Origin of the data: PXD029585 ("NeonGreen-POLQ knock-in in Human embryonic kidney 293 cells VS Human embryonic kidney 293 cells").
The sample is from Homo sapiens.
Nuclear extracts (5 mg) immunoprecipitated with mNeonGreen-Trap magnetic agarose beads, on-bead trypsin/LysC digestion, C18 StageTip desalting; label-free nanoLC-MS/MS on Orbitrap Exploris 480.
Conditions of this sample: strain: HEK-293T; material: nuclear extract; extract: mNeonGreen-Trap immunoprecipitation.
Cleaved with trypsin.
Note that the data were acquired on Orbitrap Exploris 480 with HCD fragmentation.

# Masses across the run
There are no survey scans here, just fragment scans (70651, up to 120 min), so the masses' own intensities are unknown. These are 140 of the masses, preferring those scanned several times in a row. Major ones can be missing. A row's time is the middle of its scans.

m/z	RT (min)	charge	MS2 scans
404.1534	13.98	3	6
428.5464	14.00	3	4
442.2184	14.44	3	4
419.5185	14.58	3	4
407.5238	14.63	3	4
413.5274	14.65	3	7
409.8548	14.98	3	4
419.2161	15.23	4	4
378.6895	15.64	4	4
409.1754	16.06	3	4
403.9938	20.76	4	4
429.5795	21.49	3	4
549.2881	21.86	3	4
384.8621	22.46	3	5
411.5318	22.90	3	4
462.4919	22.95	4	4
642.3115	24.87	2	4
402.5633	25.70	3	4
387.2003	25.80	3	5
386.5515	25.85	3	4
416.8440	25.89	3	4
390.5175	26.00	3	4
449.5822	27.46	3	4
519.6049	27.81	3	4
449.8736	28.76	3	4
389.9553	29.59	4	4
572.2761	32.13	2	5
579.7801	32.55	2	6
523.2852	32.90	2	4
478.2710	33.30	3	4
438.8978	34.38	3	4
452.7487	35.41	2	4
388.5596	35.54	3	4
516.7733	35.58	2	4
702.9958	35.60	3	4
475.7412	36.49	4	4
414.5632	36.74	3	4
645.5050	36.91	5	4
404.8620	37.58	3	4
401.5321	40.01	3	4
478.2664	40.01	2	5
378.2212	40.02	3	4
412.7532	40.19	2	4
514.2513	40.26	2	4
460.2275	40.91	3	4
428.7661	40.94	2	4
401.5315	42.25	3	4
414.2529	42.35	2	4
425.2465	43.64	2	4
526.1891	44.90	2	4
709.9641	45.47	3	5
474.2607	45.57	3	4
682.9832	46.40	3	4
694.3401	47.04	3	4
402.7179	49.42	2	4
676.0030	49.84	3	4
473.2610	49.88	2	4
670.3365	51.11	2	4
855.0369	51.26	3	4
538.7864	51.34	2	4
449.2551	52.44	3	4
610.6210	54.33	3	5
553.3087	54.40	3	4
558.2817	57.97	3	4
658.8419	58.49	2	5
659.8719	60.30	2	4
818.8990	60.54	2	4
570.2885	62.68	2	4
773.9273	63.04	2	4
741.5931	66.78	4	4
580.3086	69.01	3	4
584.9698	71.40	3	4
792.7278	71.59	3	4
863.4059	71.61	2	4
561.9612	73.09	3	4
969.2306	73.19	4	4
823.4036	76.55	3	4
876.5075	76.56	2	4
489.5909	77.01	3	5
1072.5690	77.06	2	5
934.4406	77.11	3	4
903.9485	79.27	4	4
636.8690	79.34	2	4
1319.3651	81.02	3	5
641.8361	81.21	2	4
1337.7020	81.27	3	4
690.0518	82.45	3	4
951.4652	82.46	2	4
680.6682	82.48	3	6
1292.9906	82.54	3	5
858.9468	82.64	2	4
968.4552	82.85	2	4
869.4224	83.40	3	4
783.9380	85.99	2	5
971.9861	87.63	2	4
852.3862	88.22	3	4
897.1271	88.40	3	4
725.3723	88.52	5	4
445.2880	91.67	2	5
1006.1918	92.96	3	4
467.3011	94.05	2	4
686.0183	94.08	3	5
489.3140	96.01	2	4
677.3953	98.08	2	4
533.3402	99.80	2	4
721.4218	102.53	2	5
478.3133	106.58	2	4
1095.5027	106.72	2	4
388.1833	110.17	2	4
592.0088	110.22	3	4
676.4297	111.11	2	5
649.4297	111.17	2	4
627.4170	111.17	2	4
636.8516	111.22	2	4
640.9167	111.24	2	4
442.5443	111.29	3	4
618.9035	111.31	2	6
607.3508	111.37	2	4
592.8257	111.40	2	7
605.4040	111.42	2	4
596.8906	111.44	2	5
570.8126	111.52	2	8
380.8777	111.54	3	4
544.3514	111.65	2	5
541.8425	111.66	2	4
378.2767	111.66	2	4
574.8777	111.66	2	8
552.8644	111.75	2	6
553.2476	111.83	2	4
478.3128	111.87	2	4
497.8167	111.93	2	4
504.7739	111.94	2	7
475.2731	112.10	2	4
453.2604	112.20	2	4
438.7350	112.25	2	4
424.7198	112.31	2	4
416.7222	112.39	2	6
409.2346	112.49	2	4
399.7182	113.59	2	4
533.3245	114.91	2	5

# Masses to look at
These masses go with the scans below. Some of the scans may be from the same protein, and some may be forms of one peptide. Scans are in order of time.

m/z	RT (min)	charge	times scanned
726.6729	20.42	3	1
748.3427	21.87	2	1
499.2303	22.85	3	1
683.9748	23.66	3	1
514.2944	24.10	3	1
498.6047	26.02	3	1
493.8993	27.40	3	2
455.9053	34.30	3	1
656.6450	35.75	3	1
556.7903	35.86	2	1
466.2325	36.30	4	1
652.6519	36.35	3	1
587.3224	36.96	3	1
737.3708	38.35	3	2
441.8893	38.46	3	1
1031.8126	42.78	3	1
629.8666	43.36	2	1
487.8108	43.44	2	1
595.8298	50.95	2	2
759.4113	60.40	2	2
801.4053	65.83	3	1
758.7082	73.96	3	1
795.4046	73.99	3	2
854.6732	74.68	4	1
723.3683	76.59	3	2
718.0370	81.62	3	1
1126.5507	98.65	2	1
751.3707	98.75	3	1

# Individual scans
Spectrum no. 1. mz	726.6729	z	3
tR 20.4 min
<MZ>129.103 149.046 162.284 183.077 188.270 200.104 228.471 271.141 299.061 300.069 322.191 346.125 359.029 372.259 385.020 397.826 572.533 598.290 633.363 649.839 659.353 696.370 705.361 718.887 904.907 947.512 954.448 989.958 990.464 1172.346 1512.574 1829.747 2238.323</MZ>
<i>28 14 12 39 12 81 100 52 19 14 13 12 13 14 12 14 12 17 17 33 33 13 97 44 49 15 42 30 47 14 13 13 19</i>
Call: AQAVSEEEEEEEGKSSSPKK - 0.90
Protein: ATP-dependent RNA helicase DDX24 (DDX24, Q9GZR7)
Explained peaks: 200.104 = b2 | 271.141 = b3 | 904.907 = y16(2+) | 990.464 = y18(2+) isotope | 954.448 = y17(2+) | 183.077 = b2-NH3 | 989.958 = y18(2+) | 129.103 = y1-H2O | 633.363 = y6 | 947.512 = y9 | 372.259 = y3 | 346.125 = internal SEE

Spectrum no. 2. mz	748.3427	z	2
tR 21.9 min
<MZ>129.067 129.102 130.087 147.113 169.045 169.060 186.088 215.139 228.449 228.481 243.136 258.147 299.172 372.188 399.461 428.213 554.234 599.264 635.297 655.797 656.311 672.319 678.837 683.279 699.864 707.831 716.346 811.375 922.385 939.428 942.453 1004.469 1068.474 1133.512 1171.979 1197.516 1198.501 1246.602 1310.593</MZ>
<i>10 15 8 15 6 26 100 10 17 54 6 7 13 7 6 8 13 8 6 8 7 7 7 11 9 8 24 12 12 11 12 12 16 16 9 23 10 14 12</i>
Call: GQIEEQKEMM(+15.99)EK - 0.55; else GQIEEQKEM(+15.99)MEK - 0.45
The doubt is over which residue is modified.
Protein: Pre-mRNA-processing factor 6 (PRPF6, O94906)
Explained peaks under the best match: 186.088 = b2 | 169.060 = b2-NH3 | 716.346 = p-CH4SO(2+) | 1197.516 = y9 | 1068.474 = y8 | 1133.512 = y9-CH4SO | 129.102 = y1-H2O | 147.113 = y1 | 1246.602 = y10-CH4SO | 554.234 = y4 | 299.172 = b3 | 1004.469 = y8-CH4SO | 811.375 = y6 | 942.453 = b8 | 1310.593 = y10 | 683.279 = y5 | 939.428 = y7 | 215.139 = internal IE-CO | 428.213 = b4 | 599.264 = y9(2+) | 655.797 = y10(2+) | 130.087 = y1-NH3 | 258.147 = y2-H2O | 243.136 = internal IE

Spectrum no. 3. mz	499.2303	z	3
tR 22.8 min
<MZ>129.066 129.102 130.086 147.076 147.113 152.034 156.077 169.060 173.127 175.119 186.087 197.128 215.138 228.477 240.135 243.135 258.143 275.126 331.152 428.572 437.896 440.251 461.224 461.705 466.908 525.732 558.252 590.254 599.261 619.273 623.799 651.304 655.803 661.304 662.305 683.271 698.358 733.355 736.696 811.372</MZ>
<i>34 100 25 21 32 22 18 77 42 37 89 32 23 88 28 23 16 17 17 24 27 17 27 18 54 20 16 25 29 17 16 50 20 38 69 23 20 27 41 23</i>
Call: GQIEEQKEMM(+15.99)EK - 0.45; else GQIEEQKEM(+15.99)MEK - 0.45
The doubt is over which residue is modified.
Protein: Pre-mRNA-processing factor 6 (PRPF6, O94906)
Explained peaks under the best match: 129.102 = y1-H2O | 186.087 = b2 | 169.060 = b2-NH3 | 147.113 = y1 | 599.261 = y9(2+) | 590.254 = y9-H2O(2+) | 130.086 = y1-NH3 | 683.271 = y5 | 811.372 = y6 | 655.803 = y10(2+) | 525.732 = y8-H2O(2+) | 461.705 = y7-NH3(2+) | 619.273 = y5-CH4SO | 623.799 = y10-CH4SO(2+) | 258.143 = y2-H2O

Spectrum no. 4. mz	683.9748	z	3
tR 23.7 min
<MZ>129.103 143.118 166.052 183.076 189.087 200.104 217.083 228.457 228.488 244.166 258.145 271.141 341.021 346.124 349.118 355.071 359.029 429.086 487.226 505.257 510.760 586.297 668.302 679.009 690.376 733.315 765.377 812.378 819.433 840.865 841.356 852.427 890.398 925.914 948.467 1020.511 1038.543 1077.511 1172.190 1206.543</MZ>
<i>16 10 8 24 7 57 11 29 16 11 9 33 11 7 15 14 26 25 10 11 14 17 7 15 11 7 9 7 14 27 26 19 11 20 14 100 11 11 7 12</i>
Against scan 1, the neutral mass is about 128.09 Da lighter. Recurring here: that scan's b2 and b3. Shifted by that mass, divided by the ion's charge: scan 1's y3 to 244.166 (y2 here), y6 to 505.257 (y5 here), y9 to 819.433 (y8 here), y16(2+) to 840.865 (y15(2+) here), y17(2+) to 890.398 (y16(2+) here).
Call: AQAVSEEEEEEEGKSSSPK - 0.99
Protein: ATP-dependent RNA helicase DDX24 (DDX24, Q9GZR7)
Explained peaks: 200.104 = b2 | 271.141 = b3 | 840.865 = y15(2+) | 183.076 = b2-NH3 | 925.914 = y17(2+) | 129.103 = y1-H2O | 948.467 = y9 | 819.433 = y8 | 1206.543 = y11 | 1077.511 = y10 | 244.166 = y2 | 890.398 = y16(2+) | 690.376 = y7 | 505.257 = y5 | 258.145 = internal AVS | 668.302 = y12(2+) | 346.124 = internal SEE

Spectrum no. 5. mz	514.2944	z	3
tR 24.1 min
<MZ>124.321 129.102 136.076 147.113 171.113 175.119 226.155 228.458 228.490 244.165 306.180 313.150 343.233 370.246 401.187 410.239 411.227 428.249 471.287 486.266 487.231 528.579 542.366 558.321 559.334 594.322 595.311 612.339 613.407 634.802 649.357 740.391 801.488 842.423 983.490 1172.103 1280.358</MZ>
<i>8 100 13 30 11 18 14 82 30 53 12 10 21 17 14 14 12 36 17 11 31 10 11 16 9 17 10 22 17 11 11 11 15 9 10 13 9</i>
Call: KGLEPSQSTAAKVPK - 0.99
Protein: ATP-dependent RNA helicase DDX24 (DDX24, Q9GZR7)
Explained peaks: 129.102 = y1-H2O | 244.165 = y2 | 428.249 = b4 | 147.113 = y1 | 612.339 = b6 | 343.233 = y3 | 370.246 = internal AAKV | 613.407 = y6 | 594.322 = b6-H2O | 801.488 = y8 | 226.155 = y2-H2O | 410.239 = b4-H2O | 411.227 = b4-NH3 | 740.391 = b7 | 542.366 = y5 | 649.357 = b13(2+) | 313.150 = internal PSQ | 595.311 = b6-NH3

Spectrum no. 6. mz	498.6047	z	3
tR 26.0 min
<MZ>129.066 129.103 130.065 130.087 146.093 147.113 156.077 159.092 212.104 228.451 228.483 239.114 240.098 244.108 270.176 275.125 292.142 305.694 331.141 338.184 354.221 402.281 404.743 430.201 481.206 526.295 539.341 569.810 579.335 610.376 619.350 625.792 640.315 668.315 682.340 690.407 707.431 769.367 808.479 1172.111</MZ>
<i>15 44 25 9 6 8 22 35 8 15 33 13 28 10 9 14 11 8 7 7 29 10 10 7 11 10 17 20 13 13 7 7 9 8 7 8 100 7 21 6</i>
Call: QQVSGWTPAHVRK - 0.99
Protein: Ribonuclease P protein subunit p38 (RPP38, P78345)
Explained peaks: 707.431 = y6 | 129.103 = y1-H2O | 159.092 = immonium W | 354.221 = y6(2+) | 240.098 = b2-NH3 | 808.479 = y7 | 569.810 = y10(2+) | 539.341 = y4 | 239.114 = b2-H2O | 610.376 = y5 | 244.108 = internal GW | 404.743 = y7(2+) | 526.295 = y9(2+) | 402.281 = y3 | 130.087 = y1-NH3 | 270.176 = y4(2+) | 690.407 = y6-NH3 | 147.113 = y1 | 305.694 = y5(2+) | 668.315 = b6-H2O | 331.141 = internal SGW | 338.184 = b3-H2O | 619.350 = y11(2+) | 769.367 = b7-H2O

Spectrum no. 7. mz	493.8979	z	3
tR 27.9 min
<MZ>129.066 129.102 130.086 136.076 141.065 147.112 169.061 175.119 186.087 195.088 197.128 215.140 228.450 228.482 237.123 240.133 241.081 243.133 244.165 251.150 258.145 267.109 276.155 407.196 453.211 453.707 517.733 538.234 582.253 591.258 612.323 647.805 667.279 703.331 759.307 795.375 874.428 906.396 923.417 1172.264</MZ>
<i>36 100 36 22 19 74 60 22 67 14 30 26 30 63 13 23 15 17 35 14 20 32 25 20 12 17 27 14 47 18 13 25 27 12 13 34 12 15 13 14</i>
Call: GQIEEQKEMMEK - 0.99
Protein: Pre-mRNA-processing factor 6 (PRPF6, O94906)
Explained peaks: 129.102 = y1-H2O | 147.112 = y1 | 186.087 = b2 | 169.061 = b2-NH3 | 582.253 = y9-H2O(2+) | 130.086 = y1-NH3 | 795.375 = y6 | 517.733 = y8-H2O(2+) | 667.279 = y5 | 215.140 = internal IE-CO | 647.805 = y10(2+) | 276.155 = y2 | 258.145 = y2-H2O | 407.196 = y3 | 591.258 = y9(2+) | 243.133 = internal IE | 453.707 = y7-NH3(2+) | 906.396 = y7-NH3 | 538.234 = y4 | 923.417 = y7 | 453.211 = y7-H2O(2+)

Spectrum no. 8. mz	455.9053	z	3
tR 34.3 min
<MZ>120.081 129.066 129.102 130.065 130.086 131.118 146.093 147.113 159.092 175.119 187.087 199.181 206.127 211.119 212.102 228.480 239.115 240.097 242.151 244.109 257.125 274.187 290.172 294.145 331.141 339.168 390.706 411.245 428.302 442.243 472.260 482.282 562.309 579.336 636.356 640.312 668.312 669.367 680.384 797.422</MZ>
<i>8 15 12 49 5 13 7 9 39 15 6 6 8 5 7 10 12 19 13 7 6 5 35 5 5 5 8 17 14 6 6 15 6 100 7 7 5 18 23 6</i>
Against scan 6, this peptide measures about 128.10 Da lighter. Shifted by that mass, divided by the ion's charge: scan 6's y3 to 274.187 (y2 here), y4 to 411.245 (y3 here), y4(2+) to 206.127 (y3(2+) here), y5 to 482.282 (y4 here), y6 to 579.336 (y5 here).
Call: QQVSGWTPAHVR - 0.99
Protein: Ribonuclease P protein subunit p38 (RPP38, P78345)
Explained peaks: 579.336 = y5 | 159.092 = immonium W | 290.172 = y5(2+) | 680.384 = y6 | 240.097 = b2-NH3 | 411.245 = y3 | 482.282 = y4 | 175.119 = y1 | 239.115 = b2-H2O | 206.127 = y3(2+) | 244.109 = internal GW | 562.309 = y5-NH3 | 257.125 = b2 | 331.141 = internal SGW | 668.312 = b6-H2O | 274.187 = y2 | 339.168 = b3-NH3

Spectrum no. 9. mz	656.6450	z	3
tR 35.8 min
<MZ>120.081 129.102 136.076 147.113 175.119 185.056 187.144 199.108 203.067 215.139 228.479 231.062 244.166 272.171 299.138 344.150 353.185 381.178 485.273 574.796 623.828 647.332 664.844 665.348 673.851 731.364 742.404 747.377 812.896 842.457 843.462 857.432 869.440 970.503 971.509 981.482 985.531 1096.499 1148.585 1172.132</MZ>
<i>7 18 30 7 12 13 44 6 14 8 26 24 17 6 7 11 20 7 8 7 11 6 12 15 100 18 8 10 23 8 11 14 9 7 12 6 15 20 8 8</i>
Call: DDIYDPTYKDKEGPSPK - 0.99
Protein: Stearoyl-CoA desaturase (SCD, O00767)
Explained peaks: 673.851 = y12(2+) | 136.076 = immonium Y | 231.062 = b2 | 812.896 = y14(2+) | 129.102 = y1-H2O | 731.364 = y13(2+) | 244.166 = y2 | 665.348 = y12-NH3(2+) | 985.531 = y9 | 857.432 = y8 | 203.067 = a2 | 664.844 = y12-H2O(2+) | 344.150 = b3 | 869.440 = y15(2+) | 485.273 = y5 | 742.404 = y7 | 1148.585 = y10 | 574.796 = y10(2+) | 147.113 = y1 | 199.108 = internal PT

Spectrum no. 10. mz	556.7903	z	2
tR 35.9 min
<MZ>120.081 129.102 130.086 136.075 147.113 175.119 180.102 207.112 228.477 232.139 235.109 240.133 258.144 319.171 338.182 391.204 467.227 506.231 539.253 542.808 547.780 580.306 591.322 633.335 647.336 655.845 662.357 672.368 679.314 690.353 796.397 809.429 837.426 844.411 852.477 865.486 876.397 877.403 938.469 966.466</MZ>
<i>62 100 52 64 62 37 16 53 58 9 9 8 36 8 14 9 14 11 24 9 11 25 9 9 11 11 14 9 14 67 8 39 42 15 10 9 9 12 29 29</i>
Call: AYRDLAFEK - 0.99
Protein: Sphingosine-1-phosphate lyase 1 (SGPL1, O95470)
Explained peaks: 129.102 = y1-H2O | 690.353 = b6 | 136.075 = immonium Y | 147.113 = y1 | 120.081 = immonium F | 207.112 = a2 | 130.086 = y1-NH3 | 837.426 = b7 | 809.429 = a7 | 258.144 = y2-H2O | 938.469 = a8 | 966.466 = b8 | 662.357 = a6 | 547.780 = p-H2O(2+) | 506.231 = b4 | 235.109 = b2 | 391.204 = b3
Likely interfering peptide: IAVHPDYQGM(+15.99)GYGSR (3+), giving 175.119 = y1 | 319.171 = y3 | 539.253 = y5 | 633.335 = b6 | 796.397 = b7

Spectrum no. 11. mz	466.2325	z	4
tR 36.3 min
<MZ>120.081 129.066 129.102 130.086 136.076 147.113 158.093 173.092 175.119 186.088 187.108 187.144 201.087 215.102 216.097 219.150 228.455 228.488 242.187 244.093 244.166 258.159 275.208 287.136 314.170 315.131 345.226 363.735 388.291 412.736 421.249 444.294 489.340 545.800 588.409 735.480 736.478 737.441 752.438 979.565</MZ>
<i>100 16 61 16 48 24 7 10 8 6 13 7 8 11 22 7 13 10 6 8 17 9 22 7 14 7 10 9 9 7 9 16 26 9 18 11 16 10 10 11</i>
Call: VDVFYNGENSPVHKEK - 0.90
Protein: Mitochondrial translation release factor in rescue (MTRFR, Q9H3J6)
Explained peaks: 120.081 = immonium F | 129.102 = y1-H2O | 136.076 = immonium Y | 147.113 = y1 | 130.086 = y1-NH3 | 314.170 = b3 | 187.108 = a2 | 215.102 = b2 | 737.441 = y6 | 412.736 = y7(2+)
Likely interfering peptide: TNAENEFVTIKK (3+), giving 216.097 = b2 | 275.208 = y2 | 287.136 = b3 | 388.291 = y3 | 489.340 = y4 | 588.409 = y5 | 735.480 = y6

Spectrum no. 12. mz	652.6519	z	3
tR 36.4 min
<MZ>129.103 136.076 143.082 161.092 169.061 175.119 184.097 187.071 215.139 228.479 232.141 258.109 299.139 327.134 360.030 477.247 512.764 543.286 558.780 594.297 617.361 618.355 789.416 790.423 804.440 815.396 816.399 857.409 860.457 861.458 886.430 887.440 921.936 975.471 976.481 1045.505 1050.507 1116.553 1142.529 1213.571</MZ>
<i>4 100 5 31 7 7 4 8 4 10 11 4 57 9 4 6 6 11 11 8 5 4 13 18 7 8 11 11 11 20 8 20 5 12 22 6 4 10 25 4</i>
Call: LEDEEARGSGGAGALPEAAR - 0.60; else other - 0.40
Protein: tRNA (guanosine(18)-2'-O)-methyltransferase TARBP1 (TARBP1, Q13395), if the peptide is right
Explained peaks: 543.286 = y5 | 857.409 = y18(2+) | 175.119 = y1 | 921.936 = y19(2+) | 215.139 = a2

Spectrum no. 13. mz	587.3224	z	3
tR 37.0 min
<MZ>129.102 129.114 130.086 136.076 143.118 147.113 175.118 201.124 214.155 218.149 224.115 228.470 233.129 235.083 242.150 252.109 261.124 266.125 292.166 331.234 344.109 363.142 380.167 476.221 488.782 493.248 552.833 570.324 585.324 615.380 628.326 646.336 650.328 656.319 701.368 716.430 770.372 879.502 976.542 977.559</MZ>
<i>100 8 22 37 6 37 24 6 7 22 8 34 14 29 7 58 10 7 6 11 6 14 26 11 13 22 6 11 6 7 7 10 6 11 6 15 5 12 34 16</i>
Call: NHQLYKPYTNGIIAK - 0.99
Protein: Glycerol-3-phosphate acyltransferase 4 (GPAT4, Q86UL3)
Explained peaks: 129.102 = y1-H2O | 252.109 = b2 | 136.076 = immonium Y | 147.113 = y1 | 976.542 = y9 | 235.083 = b2-NH3 | 380.167 = b3 | 130.086 = y1-NH3 | 218.149 = y2 | 493.248 = b4 | 716.430 = y7 | 233.129 = internal PY-CO | 363.142 = b3-NH3 | 488.782 = y9(2+) | 879.502 = y8 | 476.221 = b4-NH3 | 656.319 = b5 | 331.234 = y3 | 261.124 = internal PY | 224.115 = a2 | 266.125 = internal HQ | 615.380 = y6 | 242.150 = internal QL | 214.155 = internal QL-CO | 201.124 = y2-NH3 | 292.166 = internal YK | 552.833 = y10(2+)

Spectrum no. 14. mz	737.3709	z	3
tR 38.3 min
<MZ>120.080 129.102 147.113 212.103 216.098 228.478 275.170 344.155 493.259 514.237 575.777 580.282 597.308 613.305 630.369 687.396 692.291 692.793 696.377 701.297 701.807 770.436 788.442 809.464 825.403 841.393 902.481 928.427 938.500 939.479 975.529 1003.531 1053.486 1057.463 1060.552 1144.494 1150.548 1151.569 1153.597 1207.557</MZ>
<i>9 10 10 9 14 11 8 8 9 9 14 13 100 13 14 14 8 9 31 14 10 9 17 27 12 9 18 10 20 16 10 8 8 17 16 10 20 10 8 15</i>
Call: (-17.03)-QIEEQHHHKGRLSEEIEK - 0.60; else other - 0.40
Protein: Liprin-alpha-4 (PPFIA4, O75335), if the peptide is right
Explained peaks: 1150.548 = b9 | 1060.552 = y9 | 1207.557 = b10 | 575.777 = b9(2+) | 129.102 = y1-H2O | 147.113 = y1 | 1003.531 = y8

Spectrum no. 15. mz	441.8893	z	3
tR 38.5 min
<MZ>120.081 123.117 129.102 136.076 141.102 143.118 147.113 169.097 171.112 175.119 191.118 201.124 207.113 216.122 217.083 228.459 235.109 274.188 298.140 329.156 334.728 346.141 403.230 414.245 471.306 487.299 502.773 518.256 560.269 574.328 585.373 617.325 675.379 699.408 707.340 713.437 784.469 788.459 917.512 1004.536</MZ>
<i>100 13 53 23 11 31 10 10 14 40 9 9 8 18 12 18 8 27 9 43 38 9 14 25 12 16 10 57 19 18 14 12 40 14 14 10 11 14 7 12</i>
Call: KNTTDFVDEVR - 0.99
Protein: Ribonuclease P protein subunit p38 (RPP38, P78345)
Explained peaks: 120.081 = immonium F | 518.256 = y4 | 175.119 = y1 | 274.188 = y2 | 560.269 = b5 | 403.230 = y3 | 707.340 = b6 | 617.325 = y5

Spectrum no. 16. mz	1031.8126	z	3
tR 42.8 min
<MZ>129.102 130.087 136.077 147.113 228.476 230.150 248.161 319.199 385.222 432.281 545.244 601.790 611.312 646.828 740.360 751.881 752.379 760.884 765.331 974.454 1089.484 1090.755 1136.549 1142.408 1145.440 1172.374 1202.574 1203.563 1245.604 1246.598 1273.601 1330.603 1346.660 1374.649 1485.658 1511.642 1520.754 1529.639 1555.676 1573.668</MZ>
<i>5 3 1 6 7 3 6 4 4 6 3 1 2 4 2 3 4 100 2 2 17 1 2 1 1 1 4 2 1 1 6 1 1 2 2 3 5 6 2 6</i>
Call: unidentified

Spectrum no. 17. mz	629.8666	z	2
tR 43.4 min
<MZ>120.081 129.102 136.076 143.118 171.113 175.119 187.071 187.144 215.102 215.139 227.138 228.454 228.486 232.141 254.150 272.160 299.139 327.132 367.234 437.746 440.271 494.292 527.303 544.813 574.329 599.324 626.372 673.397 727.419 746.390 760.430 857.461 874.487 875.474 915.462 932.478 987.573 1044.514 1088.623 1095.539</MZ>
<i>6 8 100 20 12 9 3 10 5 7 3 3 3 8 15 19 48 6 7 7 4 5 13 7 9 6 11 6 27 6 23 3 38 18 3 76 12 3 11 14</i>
Call: LASLLEGRFPR - 0.90
Protein: SH3 and multiple ankyrin repeat domains protein 3 (SHANK3, Q9BYB0)
Explained peaks: 874.487 = y7 | 272.160 = b3 | 254.150 = b3-H2O | 987.573 = b9 | 175.119 = y1 | 367.234 = b4-H2O | 437.746 = y7(2+) | 120.081 = immonium F | 494.292 = b9(2+) | 857.461 = y7-NH3

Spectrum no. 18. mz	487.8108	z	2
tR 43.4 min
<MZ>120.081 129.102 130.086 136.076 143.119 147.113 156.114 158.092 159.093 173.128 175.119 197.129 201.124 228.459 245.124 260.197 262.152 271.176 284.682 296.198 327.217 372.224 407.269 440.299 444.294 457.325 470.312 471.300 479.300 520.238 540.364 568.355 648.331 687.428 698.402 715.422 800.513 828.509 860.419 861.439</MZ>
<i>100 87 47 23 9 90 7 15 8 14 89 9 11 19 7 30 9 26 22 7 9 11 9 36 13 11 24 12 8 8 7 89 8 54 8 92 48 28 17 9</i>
Call: RVAIQFLK - 0.99
Protein: Sphingosine-1-phosphate lyase 1 (SGPL1, O95470)
Explained peaks: 120.081 = immonium F | 715.422 = b6 | 147.113 = y1 | 568.355 = b5 | 129.102 = y1-H2O | 687.428 = a6 | 800.513 = a7 | 130.086 = y1-NH3 | 440.299 = b4 | 260.197 = y2 | 828.509 = b7 | 284.682 = b5(2+) | 407.269 = y3 | 327.217 = b3 | 479.300 = p-NH3(2+) | 698.402 = b6-NH3 | 540.364 = a5

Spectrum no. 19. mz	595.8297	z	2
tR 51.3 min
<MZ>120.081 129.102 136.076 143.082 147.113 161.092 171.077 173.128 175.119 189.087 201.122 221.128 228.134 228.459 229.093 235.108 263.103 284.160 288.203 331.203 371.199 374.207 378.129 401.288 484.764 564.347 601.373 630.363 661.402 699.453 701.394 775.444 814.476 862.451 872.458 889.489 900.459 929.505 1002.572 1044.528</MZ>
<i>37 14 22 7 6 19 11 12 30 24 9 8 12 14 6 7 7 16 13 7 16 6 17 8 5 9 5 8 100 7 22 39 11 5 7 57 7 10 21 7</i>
Call: TSLNNPYIIR - 0.99
Protein: Ribonuclease P protein subunit p38 (RPP38, P78345)
Explained peaks: 661.402 = y5 | 889.489 = y7 | 775.444 = y6 | 175.119 = y1 | 189.087 = b2 | 136.076 = immonium Y | 1002.572 = y8 | 161.092 = a2 | 284.160 = b3-H2O | 288.203 = y2 | 228.134 = internal LN | 173.128 = internal SL-CO | 171.077 = b2-H2O | 564.347 = y4 | 201.122 = internal SL | 401.288 = y3 | 872.458 = y7-NH3 | 331.203 = y5(2+) | 229.093 = internal NN | 374.207 = internal PYI

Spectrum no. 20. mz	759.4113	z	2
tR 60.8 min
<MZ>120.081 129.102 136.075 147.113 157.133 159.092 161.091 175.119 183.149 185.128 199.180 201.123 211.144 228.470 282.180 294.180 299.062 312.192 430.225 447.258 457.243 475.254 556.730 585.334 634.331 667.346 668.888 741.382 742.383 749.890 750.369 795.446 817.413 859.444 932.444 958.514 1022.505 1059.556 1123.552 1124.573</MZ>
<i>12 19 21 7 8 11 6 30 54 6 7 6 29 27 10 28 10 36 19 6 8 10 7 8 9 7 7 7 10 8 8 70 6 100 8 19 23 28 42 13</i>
Call: LAPITYPQGLAM(+15.99)AR - 0.99
Protein: Ras-related C3 botulinum toxin substrate 3 (RAC3, P60763)
Explained peaks: 859.444 = y8 | 795.446 = y8-CH4SO | 1123.552 = y10 | 312.192 = internal PIT | 175.119 = y1 | 294.180 = internal PIT-H2O | 1059.556 = y10-CH4SO | 1022.505 = y9 | 136.075 = immonium Y | 958.514 = y9-CH4SO | 430.225 = y8(2+) | 282.180 = b3 | 475.254 = internal PITY | 634.331 = y6 | 157.133 = a2 | 667.346 = y12(2+) | 185.128 = b2

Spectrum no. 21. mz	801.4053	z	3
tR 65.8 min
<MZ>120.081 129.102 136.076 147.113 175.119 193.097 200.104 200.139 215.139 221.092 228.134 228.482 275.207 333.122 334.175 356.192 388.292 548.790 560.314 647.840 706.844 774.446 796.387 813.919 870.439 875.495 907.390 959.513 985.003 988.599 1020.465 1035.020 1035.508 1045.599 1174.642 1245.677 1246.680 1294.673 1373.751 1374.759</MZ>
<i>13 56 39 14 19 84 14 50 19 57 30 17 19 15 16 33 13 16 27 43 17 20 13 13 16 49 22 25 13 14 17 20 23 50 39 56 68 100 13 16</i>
Call: GYLTDLNSMIPTHGGDINDIKK - 0.90
Protein: Pre-mRNA-processing factor 6 (PRPF6, O94906)
Explained peaks: 1294.673 = y12 | 193.097 = a2 | 221.092 = b2 | 129.102 = y1-H2O | 647.840 = y12(2+) | 136.076 = immonium Y | 959.513 = y9 | 1035.020 = y19(2+) | 275.207 = y2 | 870.439 = y16(2+) | 334.175 = b3 | 548.790 = y10(2+) | 333.122 = internal NSM | 147.113 = y1 | 388.292 = y3

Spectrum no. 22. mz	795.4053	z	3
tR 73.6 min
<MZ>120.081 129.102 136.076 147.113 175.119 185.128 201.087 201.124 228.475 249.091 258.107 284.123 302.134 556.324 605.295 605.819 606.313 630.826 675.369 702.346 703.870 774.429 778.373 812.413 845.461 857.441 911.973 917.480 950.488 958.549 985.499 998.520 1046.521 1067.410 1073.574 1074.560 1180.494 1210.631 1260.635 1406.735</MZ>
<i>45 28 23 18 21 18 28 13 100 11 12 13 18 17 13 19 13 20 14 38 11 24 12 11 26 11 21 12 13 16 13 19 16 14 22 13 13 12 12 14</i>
Call: AETLM(+15.99)TVTDPVHDIAFAPNLGR - 0.99
Protein: Nucleoporin SEH1 (SEH1L, Q96EE3)
Explained peaks: 120.081 = immonium F | 201.087 = b2 | 845.461 = y8 | 774.429 = y7 | 1073.574 = y10 | 175.119 = y1 | 911.973 = y17(2+) | 605.819 = y11(2+) | 302.134 = b3 | 185.128 = internal IA | 556.324 = y5 | 958.549 = y9 | 1406.735 = y13 | 985.499 = y18(2+) | 284.123 = b3-H2O | 201.124 = internal TV | 1210.631 = y11 | 703.870 = y13(2+) | 249.091 = internal M(+15.99)T

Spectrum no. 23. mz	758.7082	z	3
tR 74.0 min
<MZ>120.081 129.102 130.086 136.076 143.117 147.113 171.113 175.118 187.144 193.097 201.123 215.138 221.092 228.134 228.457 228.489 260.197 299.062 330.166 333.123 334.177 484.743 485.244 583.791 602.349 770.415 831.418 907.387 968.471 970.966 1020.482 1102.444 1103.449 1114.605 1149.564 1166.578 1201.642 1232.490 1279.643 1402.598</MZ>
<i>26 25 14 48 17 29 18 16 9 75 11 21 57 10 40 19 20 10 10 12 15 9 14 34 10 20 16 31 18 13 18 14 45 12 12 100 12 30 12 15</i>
Relative to scan 21, this peptide measures about 128.09 Da lighter. The peaks in common include scan 21's b2, b3 and y1. Shifted by that mass, divided by the ion's charge: that scan's y3 to 260.197 (y2 here), y9 to 831.418 (y8 here), y10(2+) to 484.743 (y9(2+) here), y12 to 1166.578 (y11 here), y12(2+) to 583.791 (y11(2+) here).
Call: GYLTDLNSMIPTHGGDINDIK - 0.90
Protein: Pre-mRNA-processing factor 6 (PRPF6, O94906)
Explained peaks: 1166.578 = y11 | 193.097 = a2 | 221.092 = b2 | 136.076 = immonium Y | 583.791 = y11(2+) | 147.113 = y1 | 129.102 = y1-H2O | 215.138 = internal LT | 260.197 = y2 | 968.471 = y9 | 831.418 = y8 | 334.177 = b3 | 130.086 = y1-NH3 | 970.966 = y18(2+) | 1279.643 = y12 | 333.123 = internal NSM | 1149.564 = y11-NH3 | 602.349 = y5 | 330.166 = internal LTD | 228.134 = internal LN | 187.144 = internal LT-CO | 484.743 = y9(2+)

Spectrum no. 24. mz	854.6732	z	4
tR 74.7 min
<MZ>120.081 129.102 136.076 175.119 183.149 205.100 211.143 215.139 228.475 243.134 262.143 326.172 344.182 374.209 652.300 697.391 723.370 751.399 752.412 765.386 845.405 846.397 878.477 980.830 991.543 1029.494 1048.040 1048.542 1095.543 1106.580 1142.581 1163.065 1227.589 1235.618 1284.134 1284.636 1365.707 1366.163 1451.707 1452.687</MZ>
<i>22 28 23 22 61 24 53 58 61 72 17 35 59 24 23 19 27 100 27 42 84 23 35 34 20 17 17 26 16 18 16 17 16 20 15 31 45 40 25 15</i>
Call: LETMPLYLEDDIRPDIKDDIYDPTYKDK with an M+1 precursor - 0.90
Protein: Stearoyl-CoA desaturase (SCD, O00767)
Explained peaks: 751.399 = y6 | 243.134 = b2 | 344.182 = b3 | 215.139 = a2 | 326.172 = b3-H2O | 980.830 = y24(3+) | 1284.636 = y21(2+) isotope | 129.102 = y1-H2O | 1048.542 = y17(2+) isotope | 374.209 = internal PLY | 136.076 = immonium Y | 1163.065 = y19(2+) | 1029.494 = y8 | 1048.040 = y17(2+) | 262.143 = y2 | 1142.581 = y9 | 1227.589 = y20(2+) | 1284.134 = y21(2+)

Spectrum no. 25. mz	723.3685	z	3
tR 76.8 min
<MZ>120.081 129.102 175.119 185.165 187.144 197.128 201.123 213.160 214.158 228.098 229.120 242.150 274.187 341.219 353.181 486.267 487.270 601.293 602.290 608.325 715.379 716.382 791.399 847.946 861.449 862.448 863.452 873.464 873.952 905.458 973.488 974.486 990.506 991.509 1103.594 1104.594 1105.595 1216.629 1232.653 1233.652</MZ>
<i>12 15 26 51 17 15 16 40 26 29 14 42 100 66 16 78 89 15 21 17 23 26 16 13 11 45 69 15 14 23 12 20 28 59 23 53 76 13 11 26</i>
Call: GSTLDLSDLEAEKLVM(+15.99)FQR - 0.60; else other - 0.40
Protein: Stearoyl-CoA desaturase (SCD, O00767), if the peptide is right
Explained peaks: 228.098 = b3-H2O | 175.119 = y1 | 905.458 = y15(2+) | 791.399 = y13(2+) | 847.946 = y14(2+) | 120.081 = immonium F

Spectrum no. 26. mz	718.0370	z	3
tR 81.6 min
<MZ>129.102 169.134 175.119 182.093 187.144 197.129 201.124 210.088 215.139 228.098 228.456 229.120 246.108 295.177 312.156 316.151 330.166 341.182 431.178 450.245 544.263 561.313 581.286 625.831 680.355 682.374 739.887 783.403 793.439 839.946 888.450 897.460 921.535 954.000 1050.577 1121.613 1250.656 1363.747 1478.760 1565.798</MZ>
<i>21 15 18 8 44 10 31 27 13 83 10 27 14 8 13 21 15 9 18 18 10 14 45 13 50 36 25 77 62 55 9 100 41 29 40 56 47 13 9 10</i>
Call: GSTLDLSDLEAEKLVMFQR - 0.99
Protein: Stearoyl-CoA desaturase (SCD, O00767)
Explained peaks: 897.460 = y15(2+) | 228.098 = b3-H2O | 783.403 = y13(2+) | 793.439 = y6 | 1121.613 = y9 | 839.946 = y14(2+) | 680.355 = y5 | 1250.656 = y10 | 581.286 = y4 | 187.144 = internal TL-CO | 921.535 = y7 | 1050.577 = y8 | 682.374 = y11(2+) | 201.124 = internal LS | 954.000 = y16(2+) | 229.120 = internal LD | 739.887 = y12(2+) | 316.151 = internal DLS | 450.245 = y3 | 175.119 = y1 | 431.178 = internal DLSD | 330.166 = internal TLD | 246.108 = b3 | 561.313 = y9(2+) | 625.831 = y10(2+) | 1363.747 = y11 | 215.139 = internal TL | 312.156 = internal TLD-H2O | 1565.798 = y13 | 197.129 = internal TL-H2O | 1478.760 = y12 | 888.450 = y15-H2O(2+) | 341.182 = b4-H2O

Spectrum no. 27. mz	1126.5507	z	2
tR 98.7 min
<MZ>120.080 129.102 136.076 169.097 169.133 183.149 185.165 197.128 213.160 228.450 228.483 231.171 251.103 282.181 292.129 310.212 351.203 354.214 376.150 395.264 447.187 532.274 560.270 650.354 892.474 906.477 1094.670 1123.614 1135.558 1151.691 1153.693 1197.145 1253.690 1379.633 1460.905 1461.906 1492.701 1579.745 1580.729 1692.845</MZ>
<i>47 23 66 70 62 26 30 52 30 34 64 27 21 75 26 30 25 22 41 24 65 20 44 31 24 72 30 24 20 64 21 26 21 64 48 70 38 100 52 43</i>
Call: DYPALLSLDENELEEQFVK - 0.99
Protein: Mitochondrial translation release factor in rescue (MTRFR, Q9H3J6)
Explained peaks: 1579.745 = y13 | 282.181 = internal PAL | 136.076 = immonium Y | 447.187 = b4 | 1379.633 = y11 | 120.080 = immonium F | 560.270 = b5 | 1692.845 = y14 | 376.150 = b3 | 1492.701 = y12 | 650.354 = y5 | 395.264 = internal PALL | 892.474 = y7 | 129.102 = y1-H2O | 251.103 = a2 | 532.274 = a5 | 1135.558 = y9

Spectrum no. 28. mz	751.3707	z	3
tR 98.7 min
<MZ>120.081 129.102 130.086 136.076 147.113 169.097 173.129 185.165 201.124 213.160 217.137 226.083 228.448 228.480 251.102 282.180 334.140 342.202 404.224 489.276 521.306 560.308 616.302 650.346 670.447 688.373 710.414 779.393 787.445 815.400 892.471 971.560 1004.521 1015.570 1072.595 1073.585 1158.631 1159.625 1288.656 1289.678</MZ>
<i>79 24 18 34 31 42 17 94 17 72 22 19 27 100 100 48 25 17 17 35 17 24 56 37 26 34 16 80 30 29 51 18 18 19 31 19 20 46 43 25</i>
Call: DYPALLSLDENELEEQFVK - 0.90
Protein: Mitochondrial translation release factor in rescue (MTRFR, Q9H3J6)
Explained peaks: 251.102 = a2 | 779.393 = y6 | 120.081 = immonium F | 892.471 = y7 | 282.180 = internal PAL | 650.346 = y5 | 136.076 = immonium Y | 147.113 = y1 | 129.102 = y1-H2O | 130.086 = y1-NH3 | 521.306 = y4

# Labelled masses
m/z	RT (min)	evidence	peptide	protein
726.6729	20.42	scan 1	AQAVSEEEEEEEGKSSSPKK	DDX24
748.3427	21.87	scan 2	GQIEEQKEMM(+15.99)EK (site uncertain)	PRPF6
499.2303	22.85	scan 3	GQIEEQKEMM(+15.99)EK (site uncertain)	PRPF6
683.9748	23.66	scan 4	AQAVSEEEEEEEGKSSSPK	DDX24
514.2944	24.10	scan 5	KGLEPSQSTAAKVPK	DDX24
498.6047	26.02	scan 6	QQVSGWTPAHVRK	RPP38
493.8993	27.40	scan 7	GQIEEQKEMMEK	PRPF6
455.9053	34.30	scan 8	QQVSGWTPAHVR	RPP38
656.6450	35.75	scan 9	DDIYDPTYKDKEGPSPK	SCD
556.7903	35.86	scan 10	AYRDLAFEK	SGPL1
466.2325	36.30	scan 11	VDVFYNGENSPVHKEK	MTRFR
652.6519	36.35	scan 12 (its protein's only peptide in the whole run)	LEDEEARGSGGAGALPEAAR (uncertain)	TARBP1, if the peptide is right (rests on one peptide)
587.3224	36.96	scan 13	NHQLYKPYTNGIIAK	GPAT4
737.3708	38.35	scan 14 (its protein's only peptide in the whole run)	(-17.03)-QIEEQHHHKGRLSEEIEK (uncertain)	PPFIA4, if the peptide is right (rests on one peptide)
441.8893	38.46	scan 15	KNTTDFVDEVR	RPP38
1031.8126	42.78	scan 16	unknown	-
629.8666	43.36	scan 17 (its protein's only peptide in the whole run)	LASLLEGRFPR	SHANK3 (rests on one peptide)
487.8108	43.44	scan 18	RVAIQFLK	SGPL1
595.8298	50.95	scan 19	TSLNNPYIIR	RPP38
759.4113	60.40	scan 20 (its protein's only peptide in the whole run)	LAPITYPQGLAM(+15.99)AR	RAC3 (rests on one peptide)
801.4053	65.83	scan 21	GYLTDLNSMIPTHGGDINDIKK	PRPF6
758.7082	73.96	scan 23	GYLTDLNSMIPTHGGDINDIK	PRPF6
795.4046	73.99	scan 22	AETLM(+15.99)TVTDPVHDIAFAPNLGR	SEH1L
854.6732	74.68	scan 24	LETMPLYLEDDIRPDIKDDIYDPTYKDK with an M+1 precursor	SCD
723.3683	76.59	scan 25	GSTLDLSDLEAEKLVM(+15.99)FQR (uncertain)	SCD, if the peptide is right
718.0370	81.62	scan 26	GSTLDLSDLEAEKLVMFQR	SCD
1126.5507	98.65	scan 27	DYPALLSLDENELEEQFVK	MTRFR
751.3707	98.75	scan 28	DYPALLSLDENELEEQFVK	MTRFR

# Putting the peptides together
- Scans 1, 4 and 5: 3 peptides of ATP-dependent RNA helicase DDX24 (DDX24, Q9GZR7). These scans cover residues 78-97 and 161-175 of its 859 residues.
- Scans 2, 3, 7, 21 and 23: 3 peptides of Pre-mRNA-processing factor 6 (PRPF6, O94906). These scans cover residues 272-293 and 716-727 of its 941 residues.
- Scans 6, 8, 15 and 19: 4 peptides of Ribonuclease P protein subunit p38 (RPP38, P78345). These scans cover residues 23-32, 99-111 and 184-194 of its 283 residues.
- Scans 9, 24 and 26: 3 peptides of Stearoyl-CoA desaturase (SCD, O00767). These scans cover residues 35-68 and 197-215 of its 359 residues. Scan 25 may belong here too.
- Scans 10 and 18: 2 peptides of Sphingosine-1-phosphate lyase 1 (SGPL1, O95470). These scans cover residues 220-228 and 495-502 of its 568 residues.
- Scans 11, 27 and 28: 2 peptides of Mitochondrial translation release factor in rescue (MTRFR, Q9H3J6). These scans cover residues 48-66 and 116-131 of its 166 residues.